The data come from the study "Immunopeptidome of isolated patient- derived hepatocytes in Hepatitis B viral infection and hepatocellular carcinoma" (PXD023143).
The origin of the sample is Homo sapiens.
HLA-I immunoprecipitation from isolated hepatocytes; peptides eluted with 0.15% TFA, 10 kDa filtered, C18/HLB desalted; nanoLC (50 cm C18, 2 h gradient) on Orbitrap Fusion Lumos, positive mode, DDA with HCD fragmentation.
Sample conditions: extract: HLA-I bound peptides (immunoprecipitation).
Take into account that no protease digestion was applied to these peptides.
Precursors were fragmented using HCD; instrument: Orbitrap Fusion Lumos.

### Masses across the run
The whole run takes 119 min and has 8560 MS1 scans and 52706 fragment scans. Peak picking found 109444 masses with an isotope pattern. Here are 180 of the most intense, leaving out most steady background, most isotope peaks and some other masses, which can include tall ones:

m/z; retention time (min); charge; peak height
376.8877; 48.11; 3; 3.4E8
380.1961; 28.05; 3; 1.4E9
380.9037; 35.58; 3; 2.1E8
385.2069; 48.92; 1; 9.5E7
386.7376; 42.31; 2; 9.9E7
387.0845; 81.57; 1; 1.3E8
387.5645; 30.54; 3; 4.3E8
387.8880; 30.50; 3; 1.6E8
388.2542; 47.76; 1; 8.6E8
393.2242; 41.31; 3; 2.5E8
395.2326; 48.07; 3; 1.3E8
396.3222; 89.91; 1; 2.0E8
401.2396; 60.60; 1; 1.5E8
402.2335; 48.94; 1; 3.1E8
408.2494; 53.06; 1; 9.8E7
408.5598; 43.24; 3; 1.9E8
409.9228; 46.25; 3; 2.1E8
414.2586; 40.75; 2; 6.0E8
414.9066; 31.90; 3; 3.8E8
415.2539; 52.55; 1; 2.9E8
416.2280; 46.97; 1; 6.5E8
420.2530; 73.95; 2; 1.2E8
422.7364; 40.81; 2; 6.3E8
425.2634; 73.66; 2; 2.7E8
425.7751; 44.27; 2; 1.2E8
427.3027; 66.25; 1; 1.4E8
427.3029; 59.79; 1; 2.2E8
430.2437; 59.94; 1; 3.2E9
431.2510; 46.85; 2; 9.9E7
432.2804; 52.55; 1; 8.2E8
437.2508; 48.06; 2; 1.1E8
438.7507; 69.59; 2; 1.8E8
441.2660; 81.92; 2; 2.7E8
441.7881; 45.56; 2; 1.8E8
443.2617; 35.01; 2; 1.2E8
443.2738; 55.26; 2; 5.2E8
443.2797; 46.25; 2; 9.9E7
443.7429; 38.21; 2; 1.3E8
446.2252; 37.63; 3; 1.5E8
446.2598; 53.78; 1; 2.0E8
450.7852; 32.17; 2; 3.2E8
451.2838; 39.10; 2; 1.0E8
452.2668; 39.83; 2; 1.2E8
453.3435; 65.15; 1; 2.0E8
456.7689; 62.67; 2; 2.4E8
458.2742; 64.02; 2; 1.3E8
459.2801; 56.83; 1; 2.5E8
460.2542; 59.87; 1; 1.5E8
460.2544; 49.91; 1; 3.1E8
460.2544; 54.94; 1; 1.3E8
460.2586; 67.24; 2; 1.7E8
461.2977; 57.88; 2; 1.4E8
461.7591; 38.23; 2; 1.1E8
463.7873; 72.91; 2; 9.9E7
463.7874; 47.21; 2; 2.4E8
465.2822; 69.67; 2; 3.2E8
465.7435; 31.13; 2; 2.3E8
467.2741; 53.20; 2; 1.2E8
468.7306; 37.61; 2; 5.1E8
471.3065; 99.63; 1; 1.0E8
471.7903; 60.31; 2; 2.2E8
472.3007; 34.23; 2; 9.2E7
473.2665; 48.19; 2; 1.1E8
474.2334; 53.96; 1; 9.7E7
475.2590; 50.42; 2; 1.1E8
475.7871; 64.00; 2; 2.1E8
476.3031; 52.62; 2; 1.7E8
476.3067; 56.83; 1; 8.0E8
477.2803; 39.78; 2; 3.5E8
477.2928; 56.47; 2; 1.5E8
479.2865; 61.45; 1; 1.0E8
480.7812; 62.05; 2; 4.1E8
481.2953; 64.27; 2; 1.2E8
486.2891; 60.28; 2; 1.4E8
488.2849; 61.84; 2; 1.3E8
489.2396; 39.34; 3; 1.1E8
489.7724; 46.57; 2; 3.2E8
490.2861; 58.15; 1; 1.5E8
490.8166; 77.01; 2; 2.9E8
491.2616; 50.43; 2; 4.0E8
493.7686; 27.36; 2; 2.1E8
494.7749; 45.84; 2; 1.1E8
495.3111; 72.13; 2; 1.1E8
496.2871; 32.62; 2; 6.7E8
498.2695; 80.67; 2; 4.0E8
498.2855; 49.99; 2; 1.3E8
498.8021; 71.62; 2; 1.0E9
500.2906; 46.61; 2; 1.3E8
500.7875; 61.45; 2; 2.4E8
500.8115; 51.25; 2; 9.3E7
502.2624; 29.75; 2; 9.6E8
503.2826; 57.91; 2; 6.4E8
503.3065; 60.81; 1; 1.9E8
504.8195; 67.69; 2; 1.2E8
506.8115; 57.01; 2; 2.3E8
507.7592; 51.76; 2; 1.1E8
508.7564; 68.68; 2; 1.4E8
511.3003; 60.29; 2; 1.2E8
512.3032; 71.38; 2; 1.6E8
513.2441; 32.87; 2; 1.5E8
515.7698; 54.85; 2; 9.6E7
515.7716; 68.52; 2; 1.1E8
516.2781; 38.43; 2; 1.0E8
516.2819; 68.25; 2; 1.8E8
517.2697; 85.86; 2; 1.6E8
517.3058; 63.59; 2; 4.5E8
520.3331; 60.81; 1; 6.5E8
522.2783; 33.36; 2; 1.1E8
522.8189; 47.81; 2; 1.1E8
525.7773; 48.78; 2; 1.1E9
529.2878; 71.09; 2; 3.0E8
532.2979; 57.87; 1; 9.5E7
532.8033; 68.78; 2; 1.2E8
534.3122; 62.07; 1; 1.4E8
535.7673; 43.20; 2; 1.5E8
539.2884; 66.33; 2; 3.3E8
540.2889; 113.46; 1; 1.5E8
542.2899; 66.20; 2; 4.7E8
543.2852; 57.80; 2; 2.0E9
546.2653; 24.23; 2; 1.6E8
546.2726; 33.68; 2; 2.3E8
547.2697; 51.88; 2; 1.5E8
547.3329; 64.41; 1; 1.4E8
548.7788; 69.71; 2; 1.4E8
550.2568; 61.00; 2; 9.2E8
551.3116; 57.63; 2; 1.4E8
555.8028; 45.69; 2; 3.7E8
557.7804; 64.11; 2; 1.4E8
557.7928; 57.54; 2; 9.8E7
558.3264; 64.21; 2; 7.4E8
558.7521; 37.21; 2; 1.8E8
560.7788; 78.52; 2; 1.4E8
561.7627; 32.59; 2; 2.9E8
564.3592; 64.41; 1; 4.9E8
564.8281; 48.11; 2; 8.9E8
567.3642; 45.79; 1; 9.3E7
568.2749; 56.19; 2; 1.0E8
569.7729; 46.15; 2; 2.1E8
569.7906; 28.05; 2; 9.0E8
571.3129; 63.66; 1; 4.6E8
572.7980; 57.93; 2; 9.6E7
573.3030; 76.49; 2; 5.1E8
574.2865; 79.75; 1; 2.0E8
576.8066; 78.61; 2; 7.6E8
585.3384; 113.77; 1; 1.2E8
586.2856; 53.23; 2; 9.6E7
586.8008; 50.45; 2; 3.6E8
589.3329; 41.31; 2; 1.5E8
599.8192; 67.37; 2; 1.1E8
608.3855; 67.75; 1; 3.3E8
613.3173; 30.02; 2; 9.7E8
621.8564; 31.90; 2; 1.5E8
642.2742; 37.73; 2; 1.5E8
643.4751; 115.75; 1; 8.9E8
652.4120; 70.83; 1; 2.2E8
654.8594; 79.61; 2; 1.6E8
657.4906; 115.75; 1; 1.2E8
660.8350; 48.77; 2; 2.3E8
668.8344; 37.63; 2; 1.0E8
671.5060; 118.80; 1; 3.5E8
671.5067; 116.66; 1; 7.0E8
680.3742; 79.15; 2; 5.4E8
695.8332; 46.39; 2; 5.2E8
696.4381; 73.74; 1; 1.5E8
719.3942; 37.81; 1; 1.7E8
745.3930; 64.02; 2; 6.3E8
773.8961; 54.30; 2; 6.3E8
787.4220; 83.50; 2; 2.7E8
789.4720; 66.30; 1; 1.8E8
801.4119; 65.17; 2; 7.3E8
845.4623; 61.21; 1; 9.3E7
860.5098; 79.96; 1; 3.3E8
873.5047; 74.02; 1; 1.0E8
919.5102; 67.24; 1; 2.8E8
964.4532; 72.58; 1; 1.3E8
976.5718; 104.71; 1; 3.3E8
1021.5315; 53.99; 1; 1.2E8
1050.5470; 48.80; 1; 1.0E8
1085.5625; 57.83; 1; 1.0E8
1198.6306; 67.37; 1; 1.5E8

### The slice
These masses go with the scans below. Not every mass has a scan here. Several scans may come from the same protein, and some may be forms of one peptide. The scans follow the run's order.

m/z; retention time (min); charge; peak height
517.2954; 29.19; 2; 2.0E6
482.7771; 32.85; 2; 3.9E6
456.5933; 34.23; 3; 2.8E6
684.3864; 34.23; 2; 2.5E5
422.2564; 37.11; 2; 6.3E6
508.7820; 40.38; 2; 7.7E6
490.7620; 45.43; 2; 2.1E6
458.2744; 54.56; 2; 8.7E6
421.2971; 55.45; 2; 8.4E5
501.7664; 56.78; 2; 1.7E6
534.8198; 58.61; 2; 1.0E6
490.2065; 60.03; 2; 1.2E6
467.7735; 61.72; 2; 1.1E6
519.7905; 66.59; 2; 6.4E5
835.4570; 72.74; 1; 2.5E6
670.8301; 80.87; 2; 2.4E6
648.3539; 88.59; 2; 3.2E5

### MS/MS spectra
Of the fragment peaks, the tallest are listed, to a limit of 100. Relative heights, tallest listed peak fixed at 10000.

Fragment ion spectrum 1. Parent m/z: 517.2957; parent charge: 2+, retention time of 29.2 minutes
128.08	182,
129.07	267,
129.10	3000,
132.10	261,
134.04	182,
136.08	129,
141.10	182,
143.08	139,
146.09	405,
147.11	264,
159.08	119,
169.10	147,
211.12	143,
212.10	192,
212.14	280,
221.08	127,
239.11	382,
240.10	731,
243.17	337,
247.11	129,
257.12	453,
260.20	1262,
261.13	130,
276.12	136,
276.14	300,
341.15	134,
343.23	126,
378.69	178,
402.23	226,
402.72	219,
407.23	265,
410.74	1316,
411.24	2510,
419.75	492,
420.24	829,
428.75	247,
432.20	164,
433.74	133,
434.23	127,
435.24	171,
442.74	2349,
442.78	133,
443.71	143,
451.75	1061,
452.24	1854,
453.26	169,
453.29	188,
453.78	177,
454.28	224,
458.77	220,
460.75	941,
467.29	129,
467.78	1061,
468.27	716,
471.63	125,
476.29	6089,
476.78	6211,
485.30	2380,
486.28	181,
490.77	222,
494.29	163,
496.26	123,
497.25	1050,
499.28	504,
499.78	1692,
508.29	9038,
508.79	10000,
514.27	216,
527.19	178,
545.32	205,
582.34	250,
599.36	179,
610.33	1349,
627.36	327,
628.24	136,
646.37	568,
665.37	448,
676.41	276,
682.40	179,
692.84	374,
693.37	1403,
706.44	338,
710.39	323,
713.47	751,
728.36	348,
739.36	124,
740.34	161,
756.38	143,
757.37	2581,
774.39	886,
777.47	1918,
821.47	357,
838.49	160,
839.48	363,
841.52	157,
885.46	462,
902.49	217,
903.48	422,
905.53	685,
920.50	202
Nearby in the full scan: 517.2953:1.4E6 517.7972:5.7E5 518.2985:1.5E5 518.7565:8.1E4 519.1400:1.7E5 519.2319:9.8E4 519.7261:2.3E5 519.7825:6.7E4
Annotated peaks:
508.79 → p-NH3++
508.29 → p-H2O++
757.37 → b(6)-NH3
485.30 → p-CH4SO++
442.74 → b(7)-H2O++
777.47 → y(6)
610.33 → b(5)-NH3
260.20 → y(2)
451.75 → b(7)++
497.25 → b(4)-NH3
774.39 → b(6)
713.47 → y(6)-CH4SO
240.10 → b(2)-NH3
905.53 → y(7)
885.46 → b(7)-NH3
257.12 → b(2)
239.11 → b(2)-H2O
243.17 → y(2)-NH3
627.36 → b(5)
710.39 → b(6)-CH4SO
276.14 → internal M(ox)K
676.41 → y(5)
407.23 → y(3)
132.10 → y(1)
902.49 → b(7)
514.27 → b(4)
545.32 → internal RLM(ox)K
486.28 → a(4)
599.36 → a(5)
378.69 → b(6)-H2O++
453.26 → y(7)++
838.49 → b(7)-CH4SO
841.52 → y(7)-CH4SO
756.38 → b(6)-H2O
341.15 → b(3)-NH3
261.13 → internal LM(ox)
343.23 → y(3)-CH4SO
496.26 → b(4)-H2O
Possible identities:
1. QQTRLM(ox)KI	0.99

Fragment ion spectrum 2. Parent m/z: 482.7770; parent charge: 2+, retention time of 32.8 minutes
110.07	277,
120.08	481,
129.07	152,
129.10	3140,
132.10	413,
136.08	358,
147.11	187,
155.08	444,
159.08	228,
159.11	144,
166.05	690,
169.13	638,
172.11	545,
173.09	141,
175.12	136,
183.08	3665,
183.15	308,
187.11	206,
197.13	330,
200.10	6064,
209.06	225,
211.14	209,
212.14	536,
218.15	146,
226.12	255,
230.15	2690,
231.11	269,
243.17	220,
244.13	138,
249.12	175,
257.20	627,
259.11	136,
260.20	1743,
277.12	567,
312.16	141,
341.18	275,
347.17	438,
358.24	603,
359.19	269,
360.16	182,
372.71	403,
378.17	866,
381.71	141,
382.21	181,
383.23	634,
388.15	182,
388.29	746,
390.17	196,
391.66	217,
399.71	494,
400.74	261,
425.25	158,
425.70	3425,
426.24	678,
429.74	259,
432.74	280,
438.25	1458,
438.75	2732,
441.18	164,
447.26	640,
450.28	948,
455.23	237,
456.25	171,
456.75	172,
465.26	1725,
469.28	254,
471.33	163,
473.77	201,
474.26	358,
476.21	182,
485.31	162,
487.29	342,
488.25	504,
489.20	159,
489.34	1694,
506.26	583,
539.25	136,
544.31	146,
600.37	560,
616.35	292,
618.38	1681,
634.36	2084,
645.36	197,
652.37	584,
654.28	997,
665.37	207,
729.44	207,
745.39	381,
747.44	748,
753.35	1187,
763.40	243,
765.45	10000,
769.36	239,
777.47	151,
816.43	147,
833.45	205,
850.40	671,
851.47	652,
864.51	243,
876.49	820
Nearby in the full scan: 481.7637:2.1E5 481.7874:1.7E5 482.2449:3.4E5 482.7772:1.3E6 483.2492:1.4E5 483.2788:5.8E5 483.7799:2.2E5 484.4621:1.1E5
Annotated peaks:
765.45 → y(6)
200.10 → b(2)
183.08 → b(2)-NH3
438.75 → y(7)-NH3++
230.15 → internal TK
260.20 → y(2)
489.34 → y(4)
618.38 → y(5)
438.25 → y(7)-H2O++
378.17 → internal FET
876.49 → y(7)-NH3
747.44 → y(6)-H2O
388.29 → y(3)
447.26 → y(7)++
383.23 → y(6)++
257.20 → internal KK
358.24 → internal TKK
506.26 → internal FETK
277.12 → internal FE
600.37 → y(5)-H2O
172.11 → a(2)
212.14 → internal TK-H2O
120.08 → immonium F
347.17 → b(3)
132.10 → y(1)
474.26 → p-NH3++
487.29 → internal ETKK
341.18 → internal ETK-H2O
359.19 → internal ETK
243.17 → y(2)-NH3
833.45 → b(7)
473.77 → p-H2O++
360.16 → internal FET-H2O
476.21 → b(4)
249.12 → internal FE-CO
471.33 → y(4)-H2O
816.43 → b(7)-NH3
259.11 → internal FE-H2O
Possible identities:
1. AQFETKKL	0.99

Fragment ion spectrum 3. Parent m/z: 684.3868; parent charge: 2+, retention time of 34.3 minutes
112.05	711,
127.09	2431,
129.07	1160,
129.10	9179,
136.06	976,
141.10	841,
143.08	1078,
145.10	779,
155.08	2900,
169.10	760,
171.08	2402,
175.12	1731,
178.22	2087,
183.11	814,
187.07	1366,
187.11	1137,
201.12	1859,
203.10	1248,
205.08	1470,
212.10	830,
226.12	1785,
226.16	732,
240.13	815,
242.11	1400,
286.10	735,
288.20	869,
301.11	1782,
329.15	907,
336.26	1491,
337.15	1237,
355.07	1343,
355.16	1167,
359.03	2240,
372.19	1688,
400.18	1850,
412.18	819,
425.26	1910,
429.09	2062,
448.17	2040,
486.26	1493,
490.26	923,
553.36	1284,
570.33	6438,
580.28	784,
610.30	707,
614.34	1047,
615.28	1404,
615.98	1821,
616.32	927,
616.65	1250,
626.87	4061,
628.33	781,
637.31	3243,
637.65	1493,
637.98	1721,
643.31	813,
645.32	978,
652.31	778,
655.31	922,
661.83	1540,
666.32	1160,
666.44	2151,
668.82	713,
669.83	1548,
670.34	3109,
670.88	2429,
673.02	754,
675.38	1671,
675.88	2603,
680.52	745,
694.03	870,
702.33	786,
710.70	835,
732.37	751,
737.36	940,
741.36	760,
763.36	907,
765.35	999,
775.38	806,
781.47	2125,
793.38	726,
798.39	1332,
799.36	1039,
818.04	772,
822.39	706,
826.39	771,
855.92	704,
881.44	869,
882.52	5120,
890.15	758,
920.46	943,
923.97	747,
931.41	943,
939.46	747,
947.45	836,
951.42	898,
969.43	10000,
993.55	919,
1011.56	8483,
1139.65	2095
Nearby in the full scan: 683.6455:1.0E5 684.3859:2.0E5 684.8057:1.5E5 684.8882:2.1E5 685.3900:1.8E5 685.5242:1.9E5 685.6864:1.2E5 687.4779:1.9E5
Annotated peaks:
1011.56 → y(8)
570.33 → y(9)++
882.52 → y(7)
626.87 → y(10)++
675.88 → p-NH3++
666.44 → y(5)
781.47 → y(6)
1139.65 → y(9)
425.26 → y(3)
201.12 → a(2)
175.12 → y(1)
675.38 → p-H2O++
486.26 → b(4)
798.39 → b(7)-NH3
553.36 → y(4)
993.55 → y(8)-H2O
288.20 → y(2)
702.33 → b(6)
Possible identities:
1. DLKETDIKHLR	0.99

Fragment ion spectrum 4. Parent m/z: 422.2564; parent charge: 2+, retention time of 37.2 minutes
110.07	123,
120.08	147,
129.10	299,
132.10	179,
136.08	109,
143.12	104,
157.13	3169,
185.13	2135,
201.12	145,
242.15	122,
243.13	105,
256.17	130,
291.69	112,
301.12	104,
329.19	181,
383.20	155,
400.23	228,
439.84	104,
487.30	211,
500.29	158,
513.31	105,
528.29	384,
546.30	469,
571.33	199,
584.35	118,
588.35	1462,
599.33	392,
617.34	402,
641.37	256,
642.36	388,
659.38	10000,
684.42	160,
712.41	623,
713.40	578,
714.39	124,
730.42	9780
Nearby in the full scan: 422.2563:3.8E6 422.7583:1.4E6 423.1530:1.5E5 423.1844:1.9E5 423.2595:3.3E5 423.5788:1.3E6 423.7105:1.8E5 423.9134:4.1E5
Annotated peaks:
659.38 → y(6)
730.42 → y(7)
157.13 → a(2)
185.13 → b(2)
588.35 → y(5)
712.41 → b(7)
713.40 → y(7)-NH3
642.36 → y(6)-NH3
641.37 → y(6)-H2O
400.23 → internal AATR
487.30 → y(4)
571.33 → y(5)-NH3
329.19 → internal ATR
132.10 → y(1)
684.42 → a(7)
256.17 → b(3)
242.15 → y(2)-H2O
584.35 → b(6)
243.13 → y(2)-NH3
513.31 → b(5)
Possible identities:
1. IAATRAQL	0.99

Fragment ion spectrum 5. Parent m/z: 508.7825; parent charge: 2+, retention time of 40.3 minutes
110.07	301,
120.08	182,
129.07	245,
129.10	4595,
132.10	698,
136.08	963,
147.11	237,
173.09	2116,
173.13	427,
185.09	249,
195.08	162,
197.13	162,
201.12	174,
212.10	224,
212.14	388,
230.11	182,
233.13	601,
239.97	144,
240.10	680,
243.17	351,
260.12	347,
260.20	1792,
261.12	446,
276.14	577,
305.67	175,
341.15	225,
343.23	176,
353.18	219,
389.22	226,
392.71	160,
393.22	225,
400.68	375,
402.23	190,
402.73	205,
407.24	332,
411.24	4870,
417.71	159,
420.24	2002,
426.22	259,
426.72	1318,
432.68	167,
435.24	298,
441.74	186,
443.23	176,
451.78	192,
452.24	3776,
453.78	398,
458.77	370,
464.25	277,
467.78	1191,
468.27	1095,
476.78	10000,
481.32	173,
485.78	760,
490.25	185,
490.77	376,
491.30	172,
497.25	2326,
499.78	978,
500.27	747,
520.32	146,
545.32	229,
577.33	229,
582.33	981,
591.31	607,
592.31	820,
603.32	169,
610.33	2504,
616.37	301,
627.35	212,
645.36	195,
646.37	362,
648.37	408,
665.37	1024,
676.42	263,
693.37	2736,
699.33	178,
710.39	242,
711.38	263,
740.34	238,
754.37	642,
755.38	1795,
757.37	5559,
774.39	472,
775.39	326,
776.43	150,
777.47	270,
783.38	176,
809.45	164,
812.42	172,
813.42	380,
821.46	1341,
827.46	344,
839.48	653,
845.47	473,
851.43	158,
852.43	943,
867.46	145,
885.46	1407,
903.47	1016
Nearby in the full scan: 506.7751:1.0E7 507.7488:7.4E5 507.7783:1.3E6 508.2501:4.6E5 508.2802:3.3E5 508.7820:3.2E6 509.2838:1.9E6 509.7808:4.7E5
Compared with scan 1, the neutral mass is about 17.03 Da lighter. The peaks in common include scan 1's y(1), y(2), y(3), y(5) and y(6). Moved by the same mass: scan 1's b(2) to 240.10, b(4) to 497.25, b(5) to 610.33, b(6) to 757.37, b(7) to 885.46.
Annotated peaks:
476.78 → p-CH4SO++
757.37 → b(6)
693.37 → b(6)-CH4SO
610.33 → b(5)
497.25 → b(4)
260.20 → y(2)
885.46 → b(7)
821.46 → b(7)-CH4SO
582.33 → a(5)
499.78 → p-H2O++
500.27 → p-NH3++
132.10 → y(1)
240.10 → b(2)
243.17 → y(2)-NH3
407.24 → y(3)
777.47 → y(6)
676.42 → y(5)
740.34 → b(6)-NH3
545.32 → internal RLM(ox)K
389.22 → y(3)-H2O
341.15 → b(3)
212.10 → a(2)
443.23 → b(7)++
343.23 → y(3)-CH4SO
305.67 → b(5)++
520.32 → y(4)
Possible identities:
1. (pyro)-QQTRLM(ox)KI	0.99

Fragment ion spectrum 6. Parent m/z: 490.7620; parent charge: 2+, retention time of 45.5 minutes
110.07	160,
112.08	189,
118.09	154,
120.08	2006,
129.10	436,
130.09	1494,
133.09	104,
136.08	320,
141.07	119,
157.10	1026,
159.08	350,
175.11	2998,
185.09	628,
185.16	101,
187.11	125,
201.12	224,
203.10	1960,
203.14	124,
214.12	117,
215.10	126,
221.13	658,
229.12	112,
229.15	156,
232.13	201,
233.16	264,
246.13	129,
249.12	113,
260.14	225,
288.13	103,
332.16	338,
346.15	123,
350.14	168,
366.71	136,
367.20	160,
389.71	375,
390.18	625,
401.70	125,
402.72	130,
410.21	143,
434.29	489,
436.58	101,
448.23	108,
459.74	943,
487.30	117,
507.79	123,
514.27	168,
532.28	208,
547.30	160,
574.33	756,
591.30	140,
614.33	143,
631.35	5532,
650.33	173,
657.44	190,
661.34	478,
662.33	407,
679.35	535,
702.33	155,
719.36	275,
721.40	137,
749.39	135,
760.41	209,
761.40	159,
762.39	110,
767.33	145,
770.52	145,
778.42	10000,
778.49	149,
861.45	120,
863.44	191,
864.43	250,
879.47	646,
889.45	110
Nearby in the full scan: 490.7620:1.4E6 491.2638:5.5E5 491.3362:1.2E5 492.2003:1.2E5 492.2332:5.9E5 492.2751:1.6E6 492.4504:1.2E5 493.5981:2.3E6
Annotated peaks:
778.42 → y(7)
631.35 → y(6)
175.11 → a(2)
120.08 → immonium F
203.10 → b(2)
574.33 → y(5)
221.13 → internal TF-CO
879.47 → y(8)
185.09 → b(2)-H2O
389.71 → y(7)++
332.16 → b(3)-H2O
760.41 → y(7)-H2O
232.13 → y(2)
863.44 → b(8)
650.33 → b(6)
761.40 → y(7)-NH3
118.09 → y(1)
614.33 → y(6)-NH3
721.40 → a(7)
749.39 → b(7)
215.10 → y(2)-NH3
861.45 → y(8)-H2O
487.30 → y(4)
214.12 → y(2)-H2O
249.12 → internal TF
448.23 → internal FGSR
Possible identities:
1. TTFGSRVNV	0.99

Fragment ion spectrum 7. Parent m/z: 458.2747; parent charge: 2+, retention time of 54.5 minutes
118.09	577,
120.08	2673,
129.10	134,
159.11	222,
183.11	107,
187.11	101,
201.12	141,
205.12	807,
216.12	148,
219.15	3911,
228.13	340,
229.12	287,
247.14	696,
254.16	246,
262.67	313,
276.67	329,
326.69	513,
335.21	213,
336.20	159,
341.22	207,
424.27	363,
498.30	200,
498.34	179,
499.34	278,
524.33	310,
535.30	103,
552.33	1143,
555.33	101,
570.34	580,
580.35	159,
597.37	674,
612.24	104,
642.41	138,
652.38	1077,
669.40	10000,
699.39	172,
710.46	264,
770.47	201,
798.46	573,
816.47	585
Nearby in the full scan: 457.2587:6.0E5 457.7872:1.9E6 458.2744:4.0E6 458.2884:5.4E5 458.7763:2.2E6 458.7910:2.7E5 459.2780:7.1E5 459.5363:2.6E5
Annotated peaks:
669.40 → y(6)
219.15 → a(2)
120.08 → immonium F
552.33 → internal PRVAQ
652.38 → y(6)-NH3
247.14 → b(2)
816.47 → y(7)
118.09 → y(1)
798.46 → b(7)
326.69 → y(6)-NH3++
424.27 → internal PRVA
228.13 → y(2)-H2O
229.12 → y(2)-NH3
254.16 → internal PR
335.21 → y(6)++
770.47 → a(7)
555.33 → y(5)-NH3
Possible identities:
1. VFPRVAQV	0.90

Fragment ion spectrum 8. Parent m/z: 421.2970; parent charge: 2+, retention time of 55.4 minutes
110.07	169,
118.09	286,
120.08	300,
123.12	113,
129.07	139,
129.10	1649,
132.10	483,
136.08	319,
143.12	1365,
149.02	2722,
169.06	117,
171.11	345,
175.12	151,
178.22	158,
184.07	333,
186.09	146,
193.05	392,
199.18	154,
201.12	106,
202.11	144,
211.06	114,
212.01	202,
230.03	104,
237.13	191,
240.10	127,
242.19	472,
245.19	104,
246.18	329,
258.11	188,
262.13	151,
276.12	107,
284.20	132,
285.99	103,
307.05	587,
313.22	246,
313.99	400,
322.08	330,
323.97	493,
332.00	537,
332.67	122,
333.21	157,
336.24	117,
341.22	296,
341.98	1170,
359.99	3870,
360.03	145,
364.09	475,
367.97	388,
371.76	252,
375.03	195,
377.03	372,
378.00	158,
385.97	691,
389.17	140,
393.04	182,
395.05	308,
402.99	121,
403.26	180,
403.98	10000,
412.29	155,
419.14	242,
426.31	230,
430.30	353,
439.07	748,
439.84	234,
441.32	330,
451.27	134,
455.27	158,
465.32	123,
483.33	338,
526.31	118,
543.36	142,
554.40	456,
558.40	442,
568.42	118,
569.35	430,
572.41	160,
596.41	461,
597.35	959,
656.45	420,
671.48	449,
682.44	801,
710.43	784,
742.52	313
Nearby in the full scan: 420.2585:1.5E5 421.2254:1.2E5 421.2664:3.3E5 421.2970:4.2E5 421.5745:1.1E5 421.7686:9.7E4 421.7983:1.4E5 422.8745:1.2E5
Annotated peaks:
143.12 → a(2)
596.41 → b(6)
671.48 → y(6)
558.40 → y(5)
430.30 → y(4)
171.11 → b(2)
483.33 → b(5)
246.18 → y(2)
118.09 → y(1)
412.29 → b(4)
284.20 → b(3)
465.32 → b(5)-H2O
568.42 → a(6)
336.24 → y(6)++
Possible identities:
1. GLLKALKV	0.90

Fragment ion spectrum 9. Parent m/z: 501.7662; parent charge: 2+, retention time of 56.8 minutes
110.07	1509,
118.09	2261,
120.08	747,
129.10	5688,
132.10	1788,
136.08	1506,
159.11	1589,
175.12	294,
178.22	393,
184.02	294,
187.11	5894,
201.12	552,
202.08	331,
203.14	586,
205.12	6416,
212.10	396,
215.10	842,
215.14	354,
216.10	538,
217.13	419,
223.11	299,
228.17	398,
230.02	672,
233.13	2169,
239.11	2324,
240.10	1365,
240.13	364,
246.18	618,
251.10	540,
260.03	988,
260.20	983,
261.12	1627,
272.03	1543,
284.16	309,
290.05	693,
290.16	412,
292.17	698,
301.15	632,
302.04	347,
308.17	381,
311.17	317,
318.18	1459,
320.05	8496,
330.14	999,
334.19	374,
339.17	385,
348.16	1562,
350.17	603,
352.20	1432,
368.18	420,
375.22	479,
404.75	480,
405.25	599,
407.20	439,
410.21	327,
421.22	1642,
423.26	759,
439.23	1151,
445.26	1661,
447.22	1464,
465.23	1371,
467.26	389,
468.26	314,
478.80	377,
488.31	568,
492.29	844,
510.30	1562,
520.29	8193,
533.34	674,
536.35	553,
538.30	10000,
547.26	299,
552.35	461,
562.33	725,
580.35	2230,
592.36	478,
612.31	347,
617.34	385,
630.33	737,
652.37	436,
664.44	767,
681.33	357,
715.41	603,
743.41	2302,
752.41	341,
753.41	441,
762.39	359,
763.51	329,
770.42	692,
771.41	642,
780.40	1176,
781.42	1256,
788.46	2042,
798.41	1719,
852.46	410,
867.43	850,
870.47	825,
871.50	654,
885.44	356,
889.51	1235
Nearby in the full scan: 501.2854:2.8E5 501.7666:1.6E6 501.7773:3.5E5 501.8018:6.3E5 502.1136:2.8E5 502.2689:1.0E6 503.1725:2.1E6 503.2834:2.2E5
Annotated peaks:
538.30 → b(5)
520.29 → b(5)-H2O
205.12 → y(2)
187.11 → y(2)-H2O
239.11 → b(2)
118.09 → y(1)
233.13 → internal PY-CO
798.41 → b(7)
421.22 → b(4)-H2O
261.12 → internal PY
348.16 → internal PYS
510.30 → a(5)
110.07 → immonium H
136.08 → immonium Y
447.22 → y(4)-H2O
318.18 → b(6)++
352.20 → b(3)
465.23 → y(4)
780.40 → b(7)-H2O
439.23 → b(4)
330.14 → internal PYS-H2O
867.43 → b(8)-H2O
770.42 → a(7)
350.17 → y(3)-H2O
201.12 → internal IS
251.10 → internal YS
368.18 → y(3)
617.34 → b(6)-H2O
334.19 → b(3)-H2O
885.44 → b(8)
215.14 → internal TI
284.16 → internal SVP
223.11 → internal YS-CO
Possible identities:
1. HTISVPYSV	0.99

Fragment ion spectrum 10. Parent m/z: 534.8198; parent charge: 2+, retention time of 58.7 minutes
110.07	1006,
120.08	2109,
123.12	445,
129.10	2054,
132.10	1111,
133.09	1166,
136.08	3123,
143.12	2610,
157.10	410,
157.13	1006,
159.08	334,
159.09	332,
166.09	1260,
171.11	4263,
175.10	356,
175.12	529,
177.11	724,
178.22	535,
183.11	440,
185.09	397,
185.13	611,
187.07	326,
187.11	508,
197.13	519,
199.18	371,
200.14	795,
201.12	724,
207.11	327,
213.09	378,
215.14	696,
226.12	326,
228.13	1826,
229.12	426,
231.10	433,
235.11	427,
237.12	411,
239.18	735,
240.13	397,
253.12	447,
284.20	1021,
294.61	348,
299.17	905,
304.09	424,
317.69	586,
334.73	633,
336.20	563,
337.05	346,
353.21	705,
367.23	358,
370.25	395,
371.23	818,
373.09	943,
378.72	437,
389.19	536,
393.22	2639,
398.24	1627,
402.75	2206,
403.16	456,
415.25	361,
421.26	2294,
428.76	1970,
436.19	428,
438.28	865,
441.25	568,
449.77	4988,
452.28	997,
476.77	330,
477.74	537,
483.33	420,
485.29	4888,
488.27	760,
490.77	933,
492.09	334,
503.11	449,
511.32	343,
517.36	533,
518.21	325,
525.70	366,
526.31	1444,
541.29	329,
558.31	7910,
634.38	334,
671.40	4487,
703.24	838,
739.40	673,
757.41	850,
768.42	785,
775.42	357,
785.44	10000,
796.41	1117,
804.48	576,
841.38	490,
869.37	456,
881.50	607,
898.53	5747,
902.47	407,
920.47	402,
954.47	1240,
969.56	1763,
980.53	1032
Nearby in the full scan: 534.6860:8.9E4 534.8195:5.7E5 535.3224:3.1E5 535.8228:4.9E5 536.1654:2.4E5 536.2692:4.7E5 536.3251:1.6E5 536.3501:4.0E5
Annotated peaks:
785.44 → y(6)
558.31 → y(4)
898.53 → y(7)
449.77 → y(7)++
485.29 → y(8)++
671.40 → y(5)
171.11 → b(2)
393.22 → y(6)++
143.12 → a(2)
421.26 → y(3)
402.75 → b(7)++
120.08 → immonium F
228.13 → internal LN
969.56 → y(8)
398.24 → b(4)
526.31 → p-NH3++
166.09 → y(1)
284.20 → b(3)
110.07 → immonium H
157.13 → internal AL-CO
452.28 → b(8)++
299.17 → internal ALN
200.14 → internal LN-CO
768.42 → y(6)-NH3
185.13 → internal AL
881.50 → y(7)-NH3
804.48 → b(7)
441.25 → y(7)-NH3++
336.20 → y(5)++
483.33 → a(5)
370.25 → a(4)
511.32 → b(5)
476.77 → y(8)-NH3++
541.29 → y(4)-NH3
Possible identities:
1. VALNIHRVF	0.99

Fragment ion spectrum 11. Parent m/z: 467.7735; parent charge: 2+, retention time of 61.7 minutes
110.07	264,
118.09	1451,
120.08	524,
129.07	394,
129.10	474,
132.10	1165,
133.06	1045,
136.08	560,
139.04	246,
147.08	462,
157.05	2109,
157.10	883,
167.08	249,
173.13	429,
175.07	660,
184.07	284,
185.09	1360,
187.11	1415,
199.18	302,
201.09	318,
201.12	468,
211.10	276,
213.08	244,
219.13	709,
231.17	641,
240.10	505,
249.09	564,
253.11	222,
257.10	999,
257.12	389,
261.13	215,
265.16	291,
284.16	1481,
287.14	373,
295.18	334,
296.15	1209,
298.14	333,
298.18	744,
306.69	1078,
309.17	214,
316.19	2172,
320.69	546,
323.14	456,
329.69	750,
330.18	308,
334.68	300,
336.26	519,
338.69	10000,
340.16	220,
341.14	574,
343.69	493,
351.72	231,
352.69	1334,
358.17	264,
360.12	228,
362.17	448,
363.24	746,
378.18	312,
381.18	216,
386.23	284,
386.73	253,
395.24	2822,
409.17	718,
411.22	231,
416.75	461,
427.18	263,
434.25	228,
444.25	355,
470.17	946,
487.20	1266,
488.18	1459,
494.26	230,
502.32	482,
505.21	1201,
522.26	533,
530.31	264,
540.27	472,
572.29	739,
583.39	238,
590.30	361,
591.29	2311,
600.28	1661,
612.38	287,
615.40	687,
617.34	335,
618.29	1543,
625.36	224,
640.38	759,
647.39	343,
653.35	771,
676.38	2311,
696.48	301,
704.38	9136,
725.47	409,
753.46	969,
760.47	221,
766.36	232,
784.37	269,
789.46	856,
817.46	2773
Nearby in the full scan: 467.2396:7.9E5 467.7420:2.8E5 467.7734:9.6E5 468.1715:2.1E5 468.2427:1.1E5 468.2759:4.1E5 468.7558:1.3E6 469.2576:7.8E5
Annotated peaks:
704.38 → b(6)
817.46 → b(7)
591.29 → b(5)
676.38 → a(6)
118.09 → y(1)
352.69 → b(6)++
296.15 → b(5)++
753.46 → b(7)-CH4SO
789.46 → a(7)
640.38 → b(6)-CH4SO
175.07 → b(2)
231.17 → y(2)
343.69 → b(6)-H2O++
147.08 → a(2)
287.14 → b(5)-H2O++
444.25 → b(4)
647.39 → y(5)
696.48 → y(6)-CH4SO
530.31 → internal LRM(ox)L
583.39 → y(5)-CH4SO
760.47 → y(6)
Possible identities:
1. SSLRM(ox)LIV	0.90

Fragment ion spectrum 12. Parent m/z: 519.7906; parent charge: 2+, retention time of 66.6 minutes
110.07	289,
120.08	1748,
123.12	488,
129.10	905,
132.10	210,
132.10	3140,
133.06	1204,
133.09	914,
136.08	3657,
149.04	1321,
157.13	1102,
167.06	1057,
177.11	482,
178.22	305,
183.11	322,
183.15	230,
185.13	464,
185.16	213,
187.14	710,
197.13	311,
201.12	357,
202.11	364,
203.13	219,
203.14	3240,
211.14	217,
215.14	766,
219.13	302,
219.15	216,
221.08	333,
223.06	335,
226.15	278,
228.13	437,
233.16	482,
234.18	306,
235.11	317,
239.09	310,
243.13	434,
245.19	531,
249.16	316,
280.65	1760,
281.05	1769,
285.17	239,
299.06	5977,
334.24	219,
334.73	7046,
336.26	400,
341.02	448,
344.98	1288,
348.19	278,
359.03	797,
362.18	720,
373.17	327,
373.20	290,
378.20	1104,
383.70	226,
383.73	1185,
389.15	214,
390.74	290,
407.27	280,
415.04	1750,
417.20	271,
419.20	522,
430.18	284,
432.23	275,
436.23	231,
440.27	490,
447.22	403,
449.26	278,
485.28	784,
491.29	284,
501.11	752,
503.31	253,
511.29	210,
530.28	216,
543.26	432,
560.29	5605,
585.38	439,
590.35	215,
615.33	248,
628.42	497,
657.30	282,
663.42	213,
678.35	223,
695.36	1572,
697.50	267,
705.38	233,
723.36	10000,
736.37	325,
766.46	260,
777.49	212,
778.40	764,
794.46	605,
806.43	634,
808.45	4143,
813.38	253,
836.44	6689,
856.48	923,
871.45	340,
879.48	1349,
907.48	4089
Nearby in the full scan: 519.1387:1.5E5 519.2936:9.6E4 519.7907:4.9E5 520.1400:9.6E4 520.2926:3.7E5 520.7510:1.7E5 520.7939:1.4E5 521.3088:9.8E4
Annotated peaks:
723.36 → b(5)
836.44 → b(6)
560.29 → b(4)
808.45 → a(6)
907.48 → b(7)
136.08 → immonium Y
203.14 → y(2)
132.10 → y(1)
280.65 → b(4)++
120.08 → immonium F
695.36 → a(5)
879.48 → a(7)
362.18 → b(5)++
185.13 → y(2)-H2O
543.26 → b(4)-NH3
432.23 → b(3)
285.17 → b(2)
Possible identities:
1. RQFQYIAI	0.98

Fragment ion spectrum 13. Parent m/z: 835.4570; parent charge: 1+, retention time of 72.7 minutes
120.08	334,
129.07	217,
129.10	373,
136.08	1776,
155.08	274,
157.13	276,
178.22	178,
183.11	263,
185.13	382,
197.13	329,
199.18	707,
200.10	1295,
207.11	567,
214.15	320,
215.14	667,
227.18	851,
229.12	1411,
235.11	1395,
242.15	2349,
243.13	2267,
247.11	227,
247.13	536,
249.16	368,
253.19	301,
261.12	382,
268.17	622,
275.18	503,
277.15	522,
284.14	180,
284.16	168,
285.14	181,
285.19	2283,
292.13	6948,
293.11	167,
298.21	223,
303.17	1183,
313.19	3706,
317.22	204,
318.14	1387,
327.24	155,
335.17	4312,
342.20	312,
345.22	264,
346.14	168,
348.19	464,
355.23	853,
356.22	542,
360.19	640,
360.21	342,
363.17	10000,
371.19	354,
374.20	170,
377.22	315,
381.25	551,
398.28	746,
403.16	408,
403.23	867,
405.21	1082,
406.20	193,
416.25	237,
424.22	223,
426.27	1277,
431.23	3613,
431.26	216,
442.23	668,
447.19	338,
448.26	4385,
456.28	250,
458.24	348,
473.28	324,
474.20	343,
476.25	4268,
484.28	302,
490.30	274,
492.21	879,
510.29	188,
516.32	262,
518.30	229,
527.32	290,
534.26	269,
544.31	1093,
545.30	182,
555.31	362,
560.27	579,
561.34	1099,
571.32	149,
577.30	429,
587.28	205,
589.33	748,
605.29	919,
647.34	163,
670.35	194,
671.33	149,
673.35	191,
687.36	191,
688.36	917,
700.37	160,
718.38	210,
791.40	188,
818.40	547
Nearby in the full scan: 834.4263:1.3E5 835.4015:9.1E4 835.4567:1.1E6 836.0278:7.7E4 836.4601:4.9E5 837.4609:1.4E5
Annotated peaks:
363.17 → b(4)
292.13 → b(3)
448.26 → a(5)
335.17 → a(4)
476.25 → b(5)
313.19 → internal AGAI
242.15 → internal GAI
136.08 → immonium Y
229.12 → y(2)-H2O
235.11 → b(2)
200.10 → internal AGA
561.34 → a(6)
355.23 → internal GAIL
589.33 → b(6)
207.11 → a(2)
356.22 → internal ILE
247.13 → y(2)
458.24 → b(5)-H2O
360.21 → y(3)
342.20 → y(3)-H2O
298.21 → internal AIL
718.38 → b(7)
700.37 → b(7)-H2O
571.32 → b(6)-H2O
Possible identities:
1. YAGAILEV	0.98

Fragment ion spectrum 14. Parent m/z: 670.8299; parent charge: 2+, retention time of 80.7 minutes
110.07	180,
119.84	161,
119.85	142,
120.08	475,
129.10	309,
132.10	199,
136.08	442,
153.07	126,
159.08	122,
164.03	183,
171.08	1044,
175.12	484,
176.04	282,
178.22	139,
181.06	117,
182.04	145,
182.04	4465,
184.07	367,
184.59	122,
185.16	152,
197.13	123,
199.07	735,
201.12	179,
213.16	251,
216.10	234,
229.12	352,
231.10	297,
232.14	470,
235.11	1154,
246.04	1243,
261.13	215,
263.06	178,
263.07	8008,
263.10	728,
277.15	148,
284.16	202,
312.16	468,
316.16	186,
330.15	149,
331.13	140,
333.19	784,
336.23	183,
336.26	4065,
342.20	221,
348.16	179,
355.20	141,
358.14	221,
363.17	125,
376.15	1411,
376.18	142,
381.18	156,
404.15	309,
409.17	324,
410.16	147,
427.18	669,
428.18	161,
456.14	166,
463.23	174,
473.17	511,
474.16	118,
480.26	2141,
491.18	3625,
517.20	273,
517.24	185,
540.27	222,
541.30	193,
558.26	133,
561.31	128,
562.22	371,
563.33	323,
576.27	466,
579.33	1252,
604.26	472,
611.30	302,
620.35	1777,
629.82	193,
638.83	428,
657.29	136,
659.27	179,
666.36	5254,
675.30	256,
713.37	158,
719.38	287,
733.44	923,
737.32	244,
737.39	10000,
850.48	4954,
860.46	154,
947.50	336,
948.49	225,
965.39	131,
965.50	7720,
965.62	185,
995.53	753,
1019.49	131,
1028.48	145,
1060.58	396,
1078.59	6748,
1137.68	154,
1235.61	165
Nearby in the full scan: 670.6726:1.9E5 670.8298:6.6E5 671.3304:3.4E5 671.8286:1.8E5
Annotated peaks:
737.39 → y(7)
263.07 → b(2)
965.50 → y(9)
1078.59 → y(10)
666.36 → y(6)
850.48 → y(8)
491.18 → b(4)
480.26 → y(4)
376.15 → b(3)
579.33 → y(5)
333.19 → y(3)
199.07 → b(2)-CH4SO
427.18 → b(4)-CH4SO
473.17 → b(4)-H2O
175.12 → y(1)
120.08 → immonium F
604.26 → b(5)
232.14 → y(2)
312.16 → b(3)-CH4SO
576.27 → a(5)
638.83 → p-CH4SO++
1060.58 → y(10)-H2O
229.12 → internal LD
947.50 → y(9)-H2O
611.30 → b(6)-CH4SO
719.38 → y(7)-H2O
675.30 → b(6)
540.27 → b(5)-CH4SO
342.20 → internal LDI
358.14 → b(3)-H2O
261.13 → internal M(ox)L
316.16 → y(3)-NH3
201.12 → internal LD-CO
348.16 → a(3)
463.23 → y(4)-NH3
657.29 → b(6)-H2O
561.31 → y(5)-H2O
159.08 → internal AS
Possible identities:
1. DM(ox)LDIASVFTGR	0.99

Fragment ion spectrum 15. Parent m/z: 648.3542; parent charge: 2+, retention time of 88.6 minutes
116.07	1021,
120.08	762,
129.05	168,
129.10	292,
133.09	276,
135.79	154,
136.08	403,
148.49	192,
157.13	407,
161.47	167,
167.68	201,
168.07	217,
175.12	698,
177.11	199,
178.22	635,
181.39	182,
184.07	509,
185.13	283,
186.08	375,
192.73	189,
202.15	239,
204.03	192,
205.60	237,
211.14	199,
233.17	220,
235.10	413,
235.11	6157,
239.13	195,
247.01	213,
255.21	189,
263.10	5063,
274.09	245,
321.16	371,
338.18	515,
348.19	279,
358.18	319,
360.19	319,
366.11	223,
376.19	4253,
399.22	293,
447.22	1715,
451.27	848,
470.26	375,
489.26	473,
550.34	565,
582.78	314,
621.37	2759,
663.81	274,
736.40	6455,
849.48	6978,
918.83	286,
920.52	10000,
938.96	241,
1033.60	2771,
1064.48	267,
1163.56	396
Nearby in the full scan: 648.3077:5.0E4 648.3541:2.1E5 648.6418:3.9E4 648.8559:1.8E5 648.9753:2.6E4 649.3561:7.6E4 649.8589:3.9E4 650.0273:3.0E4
Annotated peaks:
920.52 → y(8)
849.48 → y(7)
736.40 → y(6)
235.11 → a(2)
263.10 → b(2)
376.19 → b(3)
1033.60 → y(9)
621.37 → y(5)
447.22 → b(4)
451.27 → y(3)
120.08 → immonium F
175.12 → y(1)
550.34 → y(4)
338.18 → y(2)
157.13 → internal LA-CO
136.08 → immonium Y
321.16 → y(2)-NH3
360.19 → y(6)-NH3++
358.18 → b(3)-H2O
399.22 → internal IDAV
185.13 → internal LA
348.19 → a(3)
Possible identities:
1. DFLAIDAVIYR	0.99

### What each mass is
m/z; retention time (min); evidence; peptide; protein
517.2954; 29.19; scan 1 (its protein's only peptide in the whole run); QQTRLM(ox)KI; RILPL1 (rests on one peptide)
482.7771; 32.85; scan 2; AQFETKKL; SELENOF
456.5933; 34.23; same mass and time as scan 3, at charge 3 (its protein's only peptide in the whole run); DLKETDIKHLR; MAP3K12 (rests on one peptide)
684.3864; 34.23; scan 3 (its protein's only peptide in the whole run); DLKETDIKHLR; MAP3K12 (rests on one peptide)
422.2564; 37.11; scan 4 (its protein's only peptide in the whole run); IAATRAQL; ZNF410 (rests on one peptide)
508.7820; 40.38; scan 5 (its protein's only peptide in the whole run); (pyro)-QQTRLM(ox)KI; RILPL1 (rests on one peptide)
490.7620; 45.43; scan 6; TTFGSRVNV; DIP2B
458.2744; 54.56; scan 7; VFPRVAQV; SEMA6A
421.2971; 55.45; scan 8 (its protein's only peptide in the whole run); GLLKALKV; CLIC1 (rests on one peptide)
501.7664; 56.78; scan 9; HTISVPYSV; DIP2B
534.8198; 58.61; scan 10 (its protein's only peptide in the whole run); VALNIHRVF; ACOX2 (rests on one peptide)
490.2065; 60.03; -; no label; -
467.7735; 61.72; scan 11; SSLRM(ox)LIV; DIP2B (or a close relative)
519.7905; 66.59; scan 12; RQFQYIAI; ERN1
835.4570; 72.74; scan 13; YAGAILEV; SELENOF
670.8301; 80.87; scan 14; DM(ox)LDIASVFTGR; SEMA6A
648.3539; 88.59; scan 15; DFLAIDAVIYR; SEMA6A (or a close relative)

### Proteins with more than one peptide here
- Scans 2 and 13: 2 peptides of Selenoprotein F (SELENOF, O60613). These scans cover residues 78-93 of its 165 residues.
- Scans 6, 9 and 11: 3 peptides of Disco-interacting protein 2 homolog B (DIP2B, Q9P265). These scans cover residues 580-588, 631-638 and 1314-1322 of its 1576 residues. 1 of the peptides could also come from a close relative.
- Scans 7, 14 and 15: 3 peptides of Semaphorin-6A (SEMA6A, Q9H2E6). These scans cover residues 189-199, 250-257 and 331-342 of its 1030 residues. 1 of the peptides could also come from a close relative.